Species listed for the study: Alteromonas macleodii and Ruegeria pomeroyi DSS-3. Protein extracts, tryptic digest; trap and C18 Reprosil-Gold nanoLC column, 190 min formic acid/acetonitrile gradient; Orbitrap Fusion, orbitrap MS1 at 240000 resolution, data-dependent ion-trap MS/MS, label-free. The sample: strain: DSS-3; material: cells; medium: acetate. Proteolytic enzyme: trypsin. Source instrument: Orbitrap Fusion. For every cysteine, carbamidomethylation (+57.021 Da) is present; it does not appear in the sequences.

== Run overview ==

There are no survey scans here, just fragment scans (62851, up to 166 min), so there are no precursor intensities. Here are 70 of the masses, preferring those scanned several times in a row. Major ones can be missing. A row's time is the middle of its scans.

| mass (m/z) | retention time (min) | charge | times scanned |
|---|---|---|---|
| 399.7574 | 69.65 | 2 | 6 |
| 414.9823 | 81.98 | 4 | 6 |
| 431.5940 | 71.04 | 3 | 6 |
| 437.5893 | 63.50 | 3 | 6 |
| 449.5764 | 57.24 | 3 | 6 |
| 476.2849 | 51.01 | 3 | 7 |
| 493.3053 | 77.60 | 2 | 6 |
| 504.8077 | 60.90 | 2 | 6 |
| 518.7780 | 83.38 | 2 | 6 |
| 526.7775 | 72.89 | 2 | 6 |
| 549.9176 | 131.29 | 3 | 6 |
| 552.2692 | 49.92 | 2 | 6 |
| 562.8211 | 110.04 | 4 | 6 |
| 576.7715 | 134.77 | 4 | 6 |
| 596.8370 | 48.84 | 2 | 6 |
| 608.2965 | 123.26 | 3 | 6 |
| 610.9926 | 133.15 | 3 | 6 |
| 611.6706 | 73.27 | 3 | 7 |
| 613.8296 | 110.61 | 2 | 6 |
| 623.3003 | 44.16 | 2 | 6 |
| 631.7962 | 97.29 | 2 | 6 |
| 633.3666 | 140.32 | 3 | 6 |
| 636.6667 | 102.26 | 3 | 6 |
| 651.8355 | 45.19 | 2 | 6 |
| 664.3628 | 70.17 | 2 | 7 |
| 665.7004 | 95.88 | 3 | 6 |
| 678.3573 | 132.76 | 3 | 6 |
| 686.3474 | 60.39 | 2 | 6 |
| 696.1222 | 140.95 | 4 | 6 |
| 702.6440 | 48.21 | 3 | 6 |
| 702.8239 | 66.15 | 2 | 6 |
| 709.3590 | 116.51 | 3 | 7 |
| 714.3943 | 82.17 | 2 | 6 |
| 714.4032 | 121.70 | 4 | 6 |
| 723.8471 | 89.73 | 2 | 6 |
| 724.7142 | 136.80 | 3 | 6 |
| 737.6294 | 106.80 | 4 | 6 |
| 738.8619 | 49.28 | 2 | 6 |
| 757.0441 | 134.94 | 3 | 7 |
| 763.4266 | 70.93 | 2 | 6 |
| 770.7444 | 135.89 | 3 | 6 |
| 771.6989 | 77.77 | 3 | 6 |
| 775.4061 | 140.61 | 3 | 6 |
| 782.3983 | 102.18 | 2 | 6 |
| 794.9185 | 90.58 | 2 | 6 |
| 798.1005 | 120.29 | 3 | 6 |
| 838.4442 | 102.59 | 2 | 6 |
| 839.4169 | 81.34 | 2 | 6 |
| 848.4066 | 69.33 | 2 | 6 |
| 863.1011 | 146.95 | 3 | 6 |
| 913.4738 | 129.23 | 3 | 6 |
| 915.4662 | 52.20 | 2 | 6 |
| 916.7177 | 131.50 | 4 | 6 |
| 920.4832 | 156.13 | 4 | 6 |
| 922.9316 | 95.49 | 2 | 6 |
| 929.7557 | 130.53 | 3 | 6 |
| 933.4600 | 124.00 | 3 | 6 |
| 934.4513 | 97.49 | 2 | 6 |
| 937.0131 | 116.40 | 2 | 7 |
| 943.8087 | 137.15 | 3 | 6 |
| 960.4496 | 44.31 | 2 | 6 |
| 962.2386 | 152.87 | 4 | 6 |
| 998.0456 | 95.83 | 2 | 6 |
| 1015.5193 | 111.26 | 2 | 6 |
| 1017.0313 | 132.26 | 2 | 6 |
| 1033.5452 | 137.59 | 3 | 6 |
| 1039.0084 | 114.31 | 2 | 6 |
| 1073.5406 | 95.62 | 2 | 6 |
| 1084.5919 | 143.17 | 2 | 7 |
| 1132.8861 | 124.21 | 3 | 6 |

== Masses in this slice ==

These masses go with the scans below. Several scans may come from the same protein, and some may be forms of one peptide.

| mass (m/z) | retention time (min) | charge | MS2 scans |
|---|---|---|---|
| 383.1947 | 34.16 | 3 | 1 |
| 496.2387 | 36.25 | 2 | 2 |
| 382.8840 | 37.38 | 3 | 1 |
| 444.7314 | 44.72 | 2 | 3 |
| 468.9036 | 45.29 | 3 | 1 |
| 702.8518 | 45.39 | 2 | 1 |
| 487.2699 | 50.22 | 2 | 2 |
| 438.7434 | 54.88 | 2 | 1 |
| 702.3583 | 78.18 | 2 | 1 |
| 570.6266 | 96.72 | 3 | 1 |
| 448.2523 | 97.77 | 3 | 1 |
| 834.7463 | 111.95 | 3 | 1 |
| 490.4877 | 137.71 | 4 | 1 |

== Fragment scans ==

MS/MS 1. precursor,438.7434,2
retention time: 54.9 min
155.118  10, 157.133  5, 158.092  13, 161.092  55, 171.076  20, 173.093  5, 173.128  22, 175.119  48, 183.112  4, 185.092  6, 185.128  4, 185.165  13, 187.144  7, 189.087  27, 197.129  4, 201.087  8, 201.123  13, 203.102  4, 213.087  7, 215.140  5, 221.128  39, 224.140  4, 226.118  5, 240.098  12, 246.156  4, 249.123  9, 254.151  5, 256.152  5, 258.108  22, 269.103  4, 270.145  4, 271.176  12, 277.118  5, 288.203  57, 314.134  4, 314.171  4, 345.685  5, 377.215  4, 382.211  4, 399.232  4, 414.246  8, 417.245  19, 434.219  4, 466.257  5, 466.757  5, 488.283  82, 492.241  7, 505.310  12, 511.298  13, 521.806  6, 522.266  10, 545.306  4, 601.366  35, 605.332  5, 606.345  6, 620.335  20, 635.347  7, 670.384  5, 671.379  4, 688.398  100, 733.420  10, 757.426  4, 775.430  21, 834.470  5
Peak annotations: 175.119: y1 | 288.203: y2 | 417.245: y3 | 488.283: y4 | 601.366: y5 | 688.398: y6 | 775.430: y7 | 189.087: b2 | 158.092: y1-NH3 | 271.176: y2-NH3 | 399.232: y3-H2O | 670.384: y6-H2O | 757.426: y7-H2O | 171.076: b2-H2O | 258.108: b3-H2O | 161.092: a2 | 157.133: int. LA-CO | 173.093: int. AE-CO | 173.128: int. SL-CO | 183.112: int. SL-H2O | 185.128: int. LA | 201.087: int. AE | 201.123: int. SL | 314.171: int. LAE
Putative IDs:
#1 TSSLAELR: near certain, 99%
Apparently also in the isolation window: TFETTLDTTRK/3 at m/z 438.23, with 249.123: b2 | 505.310: y4 | 620.335: y5 | 733.420: y6 | 834.470: y7

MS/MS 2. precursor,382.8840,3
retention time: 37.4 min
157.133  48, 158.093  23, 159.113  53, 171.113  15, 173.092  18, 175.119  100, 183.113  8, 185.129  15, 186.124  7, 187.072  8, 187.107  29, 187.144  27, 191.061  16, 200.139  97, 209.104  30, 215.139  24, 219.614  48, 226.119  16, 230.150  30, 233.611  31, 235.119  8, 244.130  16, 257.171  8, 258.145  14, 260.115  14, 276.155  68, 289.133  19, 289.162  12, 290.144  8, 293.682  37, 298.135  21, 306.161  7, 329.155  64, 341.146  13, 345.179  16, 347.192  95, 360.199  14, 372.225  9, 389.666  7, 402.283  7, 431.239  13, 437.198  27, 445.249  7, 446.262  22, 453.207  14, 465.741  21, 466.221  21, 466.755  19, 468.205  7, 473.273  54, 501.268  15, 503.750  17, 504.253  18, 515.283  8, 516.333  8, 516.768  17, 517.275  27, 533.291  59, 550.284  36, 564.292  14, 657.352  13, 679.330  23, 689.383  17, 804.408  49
Peak annotations: none
Putative IDs: no peptide assigned

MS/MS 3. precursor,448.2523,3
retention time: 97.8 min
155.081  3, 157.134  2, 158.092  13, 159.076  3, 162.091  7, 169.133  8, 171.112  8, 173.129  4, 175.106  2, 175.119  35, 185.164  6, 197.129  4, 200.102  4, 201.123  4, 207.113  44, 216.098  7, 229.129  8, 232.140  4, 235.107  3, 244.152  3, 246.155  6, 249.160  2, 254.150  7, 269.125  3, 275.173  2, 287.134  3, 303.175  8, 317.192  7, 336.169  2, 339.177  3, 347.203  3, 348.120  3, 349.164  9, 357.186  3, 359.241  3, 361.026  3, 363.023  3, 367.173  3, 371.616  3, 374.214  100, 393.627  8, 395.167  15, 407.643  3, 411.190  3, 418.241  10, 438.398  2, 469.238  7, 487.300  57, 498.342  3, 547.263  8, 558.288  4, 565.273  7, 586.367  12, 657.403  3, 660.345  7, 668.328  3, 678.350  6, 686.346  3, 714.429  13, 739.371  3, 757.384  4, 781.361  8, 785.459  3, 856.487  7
Peak annotations: 175.119: y1 | 246.155: y2 | 317.192: y3 | 374.214: y4 | 487.300: y5 | 244.152: y5++ | 586.367: y6 | 657.403: y7 | 714.429: y8 | 785.459: y9 | 159.076: b2 | 558.288: b6 | 686.346: b8 | 757.384: b9 | 158.092: y1-NH3 | 229.129: y2-NH3 | 357.186: y4-NH3 | 254.150: b3-H2O | 469.238: b5-H2O | 668.328: b8-H2O | 739.371: b9-H2O | 171.112: int. AV | 173.129: int. SL-CO | 200.102: int. QA | 201.123: int. SL | 216.098: int. SQ | 269.125: int. SQA-H2O | 287.134: int. SQA
Putative IDs:
#1 ASLSQAAGAVLGAAR: near certain, 99%

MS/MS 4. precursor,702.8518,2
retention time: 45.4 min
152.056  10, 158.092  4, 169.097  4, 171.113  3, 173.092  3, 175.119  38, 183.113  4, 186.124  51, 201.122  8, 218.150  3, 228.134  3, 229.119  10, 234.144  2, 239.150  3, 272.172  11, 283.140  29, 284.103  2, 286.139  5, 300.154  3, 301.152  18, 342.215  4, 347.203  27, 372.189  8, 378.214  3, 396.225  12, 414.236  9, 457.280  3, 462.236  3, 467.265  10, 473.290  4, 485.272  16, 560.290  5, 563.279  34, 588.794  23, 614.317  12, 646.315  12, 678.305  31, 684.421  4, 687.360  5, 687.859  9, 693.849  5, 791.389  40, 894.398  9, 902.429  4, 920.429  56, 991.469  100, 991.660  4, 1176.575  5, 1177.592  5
Peak annotations: 175.119: y1 | 347.203: y3 | 462.236: y4 | 563.279: y5 | 678.305: y6 | 791.389: y7 | 920.429: y8 | 991.469: y9 | 560.290: y10++ | 1176.575: y11 | 588.794: y11++ | 646.315: y12++ | 229.119: b2 | 286.139: b3 | 414.236: b4 | 485.272: b5 | 614.317: b6 | 158.092: y1-NH3 | 902.429: y8-H2O | 396.225: b4-H2O | 467.265: b5-H2O | 201.122: a2 | 457.280: a5 | 693.849: precursor-H2O++ | 173.092: int. TA | 186.124: int. GK | 301.152: int. DGK | 372.189: int. DGKA
Putative IDs:
#1 LDGKAEIDTDTAR: near certain, 99%

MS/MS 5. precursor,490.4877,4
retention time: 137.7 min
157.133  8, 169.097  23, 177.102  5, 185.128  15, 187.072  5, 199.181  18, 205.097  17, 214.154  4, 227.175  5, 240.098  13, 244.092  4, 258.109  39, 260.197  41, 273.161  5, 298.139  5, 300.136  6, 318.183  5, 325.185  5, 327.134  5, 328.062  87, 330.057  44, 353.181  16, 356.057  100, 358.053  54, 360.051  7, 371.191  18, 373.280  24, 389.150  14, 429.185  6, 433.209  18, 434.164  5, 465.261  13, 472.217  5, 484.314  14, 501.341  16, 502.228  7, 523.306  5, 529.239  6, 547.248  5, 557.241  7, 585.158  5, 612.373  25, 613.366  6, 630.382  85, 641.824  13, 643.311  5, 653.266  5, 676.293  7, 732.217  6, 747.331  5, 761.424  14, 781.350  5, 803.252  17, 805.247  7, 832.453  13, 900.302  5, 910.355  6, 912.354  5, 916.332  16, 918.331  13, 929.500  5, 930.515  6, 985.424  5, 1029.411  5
Peak annotations: none
Putative IDs: unknown

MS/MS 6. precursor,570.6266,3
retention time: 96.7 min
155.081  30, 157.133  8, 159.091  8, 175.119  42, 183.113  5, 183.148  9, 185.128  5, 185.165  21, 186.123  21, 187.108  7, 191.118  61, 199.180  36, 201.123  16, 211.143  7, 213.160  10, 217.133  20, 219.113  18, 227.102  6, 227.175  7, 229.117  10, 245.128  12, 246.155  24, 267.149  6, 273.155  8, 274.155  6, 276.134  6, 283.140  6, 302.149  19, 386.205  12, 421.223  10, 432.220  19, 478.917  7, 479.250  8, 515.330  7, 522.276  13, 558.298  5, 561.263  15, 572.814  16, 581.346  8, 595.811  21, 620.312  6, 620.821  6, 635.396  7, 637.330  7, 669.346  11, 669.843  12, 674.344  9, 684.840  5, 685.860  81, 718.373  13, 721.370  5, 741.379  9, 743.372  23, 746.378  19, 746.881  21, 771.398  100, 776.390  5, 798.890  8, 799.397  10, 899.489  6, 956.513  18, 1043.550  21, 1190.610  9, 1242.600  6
Peak annotations: 175.119: y1 | 246.155: y2 | 432.220: y4 | 561.263: y5 | 674.344: y6 | 771.398: y7 | 386.205: y7++ | 899.489: y8 | 956.513: y9 | 1043.550: y10 | 522.276: y10++ | 1190.610: y11 | 595.811: y11++ | 669.346: y12++ | 478.917: y13+++ | 746.378: y14++ | 219.113: b2 | 276.134: b3 | 191.118: a2 | 155.081: int. GP | 183.148: int. PL-CO | 186.123: int. GK | 211.143: int. PL | 217.133: int. PF-CO | 245.128: int. PF | 273.155: int. SGK | 302.149: int. FGP | 479.250: y13+++ M+1 | 669.843: y12++ M+1 | 746.881: y14++ M+1
Putative IDs:
#1 AFGPFFSGKPLEGEAR: near certain, 99%

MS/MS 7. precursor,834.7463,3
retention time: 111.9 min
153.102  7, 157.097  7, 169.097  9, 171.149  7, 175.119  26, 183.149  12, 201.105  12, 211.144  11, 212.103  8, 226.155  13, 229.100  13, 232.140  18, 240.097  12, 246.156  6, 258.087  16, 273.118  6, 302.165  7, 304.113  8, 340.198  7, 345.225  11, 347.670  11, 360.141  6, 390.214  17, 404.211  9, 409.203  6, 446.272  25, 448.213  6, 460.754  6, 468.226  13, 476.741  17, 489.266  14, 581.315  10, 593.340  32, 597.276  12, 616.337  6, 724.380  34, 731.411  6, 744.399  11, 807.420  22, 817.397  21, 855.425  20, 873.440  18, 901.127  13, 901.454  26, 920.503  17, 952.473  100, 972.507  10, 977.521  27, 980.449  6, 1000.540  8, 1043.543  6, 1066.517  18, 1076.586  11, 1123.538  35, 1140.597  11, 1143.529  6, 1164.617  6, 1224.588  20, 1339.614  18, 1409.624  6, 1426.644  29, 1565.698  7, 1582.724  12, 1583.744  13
Peak annotations: 175.119: y1 | 232.140: y2 | 345.225: y3 | 446.272: y4 | 593.340: y5 | 724.380: y6 | 855.425: y7 | 952.473: y8 | 476.741: y8++ | 1066.517: y9 | 1123.538: y10 | 1224.588: y11 | 1339.614: y12 | 1426.644: y13 | 1582.724: y15 | 212.103: b2 | 340.198: b3 | 597.276: b5 | 347.670: b6++ | 807.420: b7 | 404.211: b7++ | 920.503: b8 | 460.754: b8++ | 977.521: b9 | 489.266: b9++ | 1076.586: b10 | 468.226: y8-NH3++ | 1409.624: y13-NH3 | 1565.698: y15-NH3 | 157.097: int. GV | 183.149: int. PL-CO | 201.105: int. PM-CO | 211.144: int. PL | 226.155: int. PK | 229.100: int. PM | 273.118: int. TGN | 304.113: int. SDT | 360.141: int. PMM | 581.315: int. PCPLI
Putative IDs:
#1 NPKPCPLIGVSDTGNPMMFTLGR: near certain, 99%

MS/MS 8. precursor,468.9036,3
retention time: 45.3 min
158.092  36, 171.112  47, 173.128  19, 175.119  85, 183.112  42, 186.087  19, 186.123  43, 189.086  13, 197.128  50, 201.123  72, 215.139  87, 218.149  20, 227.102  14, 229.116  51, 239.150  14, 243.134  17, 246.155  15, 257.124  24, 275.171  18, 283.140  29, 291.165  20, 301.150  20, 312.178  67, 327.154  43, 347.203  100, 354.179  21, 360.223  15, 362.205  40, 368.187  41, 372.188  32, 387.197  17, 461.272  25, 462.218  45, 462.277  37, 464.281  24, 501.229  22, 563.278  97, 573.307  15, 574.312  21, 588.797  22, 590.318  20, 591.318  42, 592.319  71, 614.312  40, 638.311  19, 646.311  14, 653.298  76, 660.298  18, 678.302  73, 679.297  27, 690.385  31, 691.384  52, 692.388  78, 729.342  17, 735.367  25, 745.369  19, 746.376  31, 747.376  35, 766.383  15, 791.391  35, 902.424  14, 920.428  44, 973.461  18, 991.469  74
The same neutral mass as scan 4, in a different charge state and at about the same time. Shared peaks include scan 4's y3, y5, y6, y7, y8, y9, y11++ and y12++.
Peak annotations: 175.119: y1 | 246.155: y2 | 347.203: y3 | 563.278: y5 | 678.302: y6 | 791.391: y7 | 920.428: y8 | 991.469: y9 | 588.797: y11++ | 646.311: y12++ | 229.116: b2 | 614.312: b6 | 158.092: y1-NH3 | 660.298: y6-H2O | 387.197: y7-H2O++ | 902.424: y8-H2O | 973.461: y9-H2O | 201.123: a2 | 301.150: int. DGK | 372.188: int. DGKA
Putative IDs:
#1 LDGKAEIDTDTAR: near certain, 99%

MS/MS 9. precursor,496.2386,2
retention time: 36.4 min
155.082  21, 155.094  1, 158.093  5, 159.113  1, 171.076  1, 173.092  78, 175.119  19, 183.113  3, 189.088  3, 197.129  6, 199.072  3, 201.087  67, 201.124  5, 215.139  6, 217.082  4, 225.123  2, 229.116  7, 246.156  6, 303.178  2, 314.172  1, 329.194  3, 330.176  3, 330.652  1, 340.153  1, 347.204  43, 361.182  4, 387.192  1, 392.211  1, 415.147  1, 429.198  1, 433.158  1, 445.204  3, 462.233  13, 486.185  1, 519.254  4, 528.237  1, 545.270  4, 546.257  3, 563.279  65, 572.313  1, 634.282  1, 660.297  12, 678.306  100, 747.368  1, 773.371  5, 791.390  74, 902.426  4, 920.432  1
Compared with scan 8, this peptide measures about 413.23 Da lighter. Shared peaks include that scan's y1, y2, y3, y5, y6, y7 and y8. Shifted by that mass: that scan's b6 to 201.087 (b2 here).
Peak annotations: 175.119: y1 | 246.156: y2 | 347.204: y3 | 462.233: y4 | 563.279: y5 | 678.306: y6 | 791.390: y7 | 920.432: y8 | 201.087: b2 | 314.172: b3 | 429.198: b4 | 158.093: y1-NH3 | 329.194: y3-H2O | 330.176: y3-NH3 | 445.204: y4-NH3 | 545.270: y5-H2O | 546.257: y5-NH3 | 660.297: y6-H2O | 330.652: y6-H2O++ | 387.192: y7-H2O++ | 902.426: y8-H2O | 173.092: a2 | 189.088: int. DT-CO | 199.072: int. DT-H2O | 217.082: int. DT | 433.158: int. DTDT
Putative IDs:
#1 AEIDTDTAR: near certain, 99%

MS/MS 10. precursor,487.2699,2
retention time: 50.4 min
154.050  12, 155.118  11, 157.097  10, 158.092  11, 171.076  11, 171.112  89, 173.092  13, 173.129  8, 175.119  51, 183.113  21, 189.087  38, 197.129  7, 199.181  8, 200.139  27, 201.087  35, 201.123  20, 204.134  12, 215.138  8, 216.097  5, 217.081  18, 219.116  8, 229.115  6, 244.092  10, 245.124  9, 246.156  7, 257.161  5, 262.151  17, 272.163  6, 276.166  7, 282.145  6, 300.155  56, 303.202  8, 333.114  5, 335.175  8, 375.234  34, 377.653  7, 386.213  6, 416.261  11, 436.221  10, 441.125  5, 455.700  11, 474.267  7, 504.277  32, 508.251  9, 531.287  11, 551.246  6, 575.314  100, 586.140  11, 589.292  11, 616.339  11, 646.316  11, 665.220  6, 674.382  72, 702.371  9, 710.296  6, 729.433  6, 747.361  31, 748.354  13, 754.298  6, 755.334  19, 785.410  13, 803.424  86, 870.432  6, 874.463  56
Peak annotations: 175.119: y1 | 262.151: y2 | 375.234: y3 | 504.277: y4 | 575.314: y5 | 674.382: y6 | 803.424: y7 | 874.463: y8 | 171.112: b2 | 300.155: b3 | 158.092: y1-NH3 | 245.124: y2-NH3 | 785.410: y7-H2O | 282.145: b3-H2O | 272.163: a3 | 173.092: int. AE-CO | 173.129: int. IS-CO | 183.113: int. IS-H2O | 201.087: int. AE | 201.123: int. IS
Putative IDs:
#1 VAEVAEISR: near certain, 99%
Apparently also in the isolation window: NLTDDQLR/2 at m/z 487.75, with 416.261: y3 | 531.287: y4 | 646.316: y5 | 747.361: y6

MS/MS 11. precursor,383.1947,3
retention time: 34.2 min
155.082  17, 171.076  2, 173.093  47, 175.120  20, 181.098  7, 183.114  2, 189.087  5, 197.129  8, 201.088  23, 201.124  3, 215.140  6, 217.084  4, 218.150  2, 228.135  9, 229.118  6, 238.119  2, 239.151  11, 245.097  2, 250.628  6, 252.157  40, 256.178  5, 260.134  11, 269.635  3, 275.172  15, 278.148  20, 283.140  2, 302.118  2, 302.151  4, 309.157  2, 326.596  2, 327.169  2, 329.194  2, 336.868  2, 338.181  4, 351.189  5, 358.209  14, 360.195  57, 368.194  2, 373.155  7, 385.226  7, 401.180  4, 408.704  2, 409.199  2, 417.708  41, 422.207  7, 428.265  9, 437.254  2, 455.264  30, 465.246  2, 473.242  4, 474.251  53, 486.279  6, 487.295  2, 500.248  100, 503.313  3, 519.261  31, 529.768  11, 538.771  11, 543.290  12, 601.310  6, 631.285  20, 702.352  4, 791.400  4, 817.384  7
Peak annotations: 175.120: y1 | 252.157: y4++ | 360.195: y6++ | 417.708: y7++ | 474.251: y8++ | 538.771: y9++ | 201.088: b2 | 486.279: y4-NH3 | 601.310: y5-NH3 | 702.352: y6-NH3 | 351.189: y6-H2O++ | 817.384: y7-NH3 | 408.704: y7-H2O++ | 409.199: y7-NH3++ | 465.246: y8-H2O++ | 529.768: y9-H2O++ | 173.093: a2 | 189.087: int. DT-CO | 201.124: int. ID-CO | 217.084: int. DT | 229.118: int. ID | 329.194: int. TAR
Putative IDs:
#1 AEIDTDTARR: near certain, 99%
Apparently also in the isolation window: VREDMPM[Oxidation]GAK/3 at m/z 383.85, with 218.150: y2 | 256.178: b2 | 275.172: y3 | 422.207: y4 | 500.248: b4 | 519.261: y5 | 631.285: b5

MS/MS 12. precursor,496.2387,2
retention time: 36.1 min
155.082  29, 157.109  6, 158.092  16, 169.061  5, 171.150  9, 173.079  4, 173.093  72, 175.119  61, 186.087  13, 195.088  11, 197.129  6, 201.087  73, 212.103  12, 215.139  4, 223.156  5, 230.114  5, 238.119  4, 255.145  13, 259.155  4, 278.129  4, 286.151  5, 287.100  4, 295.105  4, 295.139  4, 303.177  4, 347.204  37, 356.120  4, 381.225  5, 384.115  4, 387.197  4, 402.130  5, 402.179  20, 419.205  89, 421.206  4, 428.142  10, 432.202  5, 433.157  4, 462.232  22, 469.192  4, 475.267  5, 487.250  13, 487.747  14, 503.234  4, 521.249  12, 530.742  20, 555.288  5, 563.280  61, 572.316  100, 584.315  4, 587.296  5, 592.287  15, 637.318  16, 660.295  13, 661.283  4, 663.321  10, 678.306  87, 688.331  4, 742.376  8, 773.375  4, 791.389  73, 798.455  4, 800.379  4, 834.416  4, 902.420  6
The same precursor as scan 9 and at about the same time. Shared peaks include that scan's b2, y1, y3, y4, y5, y6 and y7.
Peak annotations: 175.119: y1 | 347.204: y3 | 462.232: y4 | 563.280: y5 | 678.306: y6 | 791.389: y7 | 201.087: b2 | 157.109: y1-H2O | 158.092: y1-NH3 | 660.295: y6-H2O | 661.283: y6-NH3 | 773.375: y7-H2O | 387.197: y7-H2O++ | 902.420: y8-H2O | 173.093: a2 | 433.157: int. DTDT
Putative IDs:
#1 AEIDTDTAR: near certain, 99%
Apparently also in the isolation window: RFDPATQR/2 at m/z 495.76, with 303.177: y2 | 419.205: b3 | 475.267: y4 | 572.316: y5 | 587.296: b5 | 834.416: y7

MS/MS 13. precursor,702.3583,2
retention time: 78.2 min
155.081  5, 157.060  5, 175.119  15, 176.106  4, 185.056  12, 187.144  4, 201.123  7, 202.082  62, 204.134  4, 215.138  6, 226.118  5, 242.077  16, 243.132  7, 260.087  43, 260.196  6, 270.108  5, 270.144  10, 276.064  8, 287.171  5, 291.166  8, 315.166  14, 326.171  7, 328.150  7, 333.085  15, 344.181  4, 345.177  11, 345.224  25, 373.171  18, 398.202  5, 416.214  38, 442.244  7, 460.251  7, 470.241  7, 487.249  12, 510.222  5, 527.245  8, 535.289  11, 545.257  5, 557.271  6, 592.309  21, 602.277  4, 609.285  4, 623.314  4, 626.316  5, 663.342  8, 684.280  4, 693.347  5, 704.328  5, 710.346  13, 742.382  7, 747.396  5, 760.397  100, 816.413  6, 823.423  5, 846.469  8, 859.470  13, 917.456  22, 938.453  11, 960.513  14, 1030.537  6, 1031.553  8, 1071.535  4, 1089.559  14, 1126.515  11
Peak annotations: 204.134: y2 | 291.166: y3 | 535.289: y5 | 592.309: y6 | 663.342: y7 | 760.397: y8 | 859.470: y9 | 960.513: y10 | 1089.559: y11 | 202.082: b2 | 315.166: b3 | 545.257: b5 | 742.382: y8-H2O | 185.056: b2-NH3 | 527.245: b5-H2O | 626.316: b6-H2O | 287.171: a3 | 155.081: int. GP | 201.123: int. TV | 215.138: int. IE-CO | 226.118: int. PAG | 243.132: int. IE | 326.171: int. IET-H2O | 344.181: int. IET | 470.241: int. PAGPF | 557.271: int. PAGPFS
Putative IDs:
#1 SNIETVPAGPFSGK: near certain, 99%
Apparently also in the isolation window: SGDLITITDAPGDK/2 at m/z 701.86, with 260.087: b3 | 373.171: b4 | 416.214: y4 | 487.249: y5 | 602.277: y6 | 816.413: y8 | 917.456: y9 | 1030.537: y10

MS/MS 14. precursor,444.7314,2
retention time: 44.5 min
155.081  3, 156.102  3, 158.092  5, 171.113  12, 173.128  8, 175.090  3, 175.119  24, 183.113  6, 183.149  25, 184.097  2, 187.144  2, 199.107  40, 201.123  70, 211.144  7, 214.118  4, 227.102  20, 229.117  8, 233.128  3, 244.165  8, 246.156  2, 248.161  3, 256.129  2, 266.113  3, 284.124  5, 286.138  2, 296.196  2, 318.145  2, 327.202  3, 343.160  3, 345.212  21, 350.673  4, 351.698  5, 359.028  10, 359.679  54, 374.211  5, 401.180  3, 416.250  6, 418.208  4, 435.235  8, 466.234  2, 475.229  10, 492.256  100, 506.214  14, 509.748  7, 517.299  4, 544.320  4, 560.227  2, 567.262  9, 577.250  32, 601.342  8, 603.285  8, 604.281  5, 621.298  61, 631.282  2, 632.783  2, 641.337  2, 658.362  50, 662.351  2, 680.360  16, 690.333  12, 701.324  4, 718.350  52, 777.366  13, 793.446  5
Peak annotations: 175.119: y1 | 435.235: y3 | 492.256: y4 | 621.298: y5 | 718.350: y6 | 359.679: y6++ | 171.113: b2 | 158.092: y1-NH3 | 418.208: y3-NH3 | 475.229: y4-NH3 | 603.285: y5-H2O | 701.324: y6-NH3 | 350.673: y6-H2O++ | 155.081: int. GP | 199.107: int. PE-CO | 227.102: int. PE | 266.113: int. PEG-H2O | 284.124: int. PEG | 318.145: int. GPY
Putative IDs:
#1 AVPEGPYR: near certain, 99%
Apparently also in the isolation window: LSIAGNCR/2 at m/z 445.73, with 201.123: b2 | 506.214: y4 | 577.250: y5 | 690.333: y6 | 777.366: y7

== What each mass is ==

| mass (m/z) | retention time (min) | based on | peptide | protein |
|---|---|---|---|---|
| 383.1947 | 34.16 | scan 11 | AEIDTDTARR | SPOA0072 |
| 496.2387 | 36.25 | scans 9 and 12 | AEIDTDTAR | SPOA0072 |
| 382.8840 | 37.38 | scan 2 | unlabelled | - |
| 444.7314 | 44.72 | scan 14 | AVPEGPYR | SPOA0072 |
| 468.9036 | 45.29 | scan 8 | LDGKAEIDTDTAR | SPOA0072 |
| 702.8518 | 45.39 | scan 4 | LDGKAEIDTDTAR | SPOA0072 |
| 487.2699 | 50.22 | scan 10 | VAEVAEISR | SPO1111 |
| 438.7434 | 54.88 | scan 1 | TSSLAELR | SPO1111 |
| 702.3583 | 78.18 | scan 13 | SNIETVPAGPFSGK | SPO1111 |
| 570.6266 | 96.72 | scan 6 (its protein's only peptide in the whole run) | AFGPFFSGKPLEGEAR | gst (rests on one peptide) |
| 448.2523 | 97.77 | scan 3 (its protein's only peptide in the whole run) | ASLSQAAGAVLGAAR | Uncharacterized protein (Q5LKM5) (rests on one peptide) |
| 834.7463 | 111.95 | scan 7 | NPKPCPLIGVSDTGNPMMFTLGR | SPO1111 |
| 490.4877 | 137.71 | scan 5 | unlabelled | - |

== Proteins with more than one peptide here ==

- Scans 1, 7, 10 and 13: 4 peptides of Putative hydro-lyase SPO1111 (SPO1111, Q5LUE3). These scans cover residues 10-17, 59-81, 151-164 and 177-185 of its 275 residues.
- Scans 4, 8, 9, 11, 12 and 14: 4 peptides of UPF0262 protein SPOA0072 (SPOA0072, Q5LLF5). These scans cover residues 49-56 and 136-149 of its 161 residues.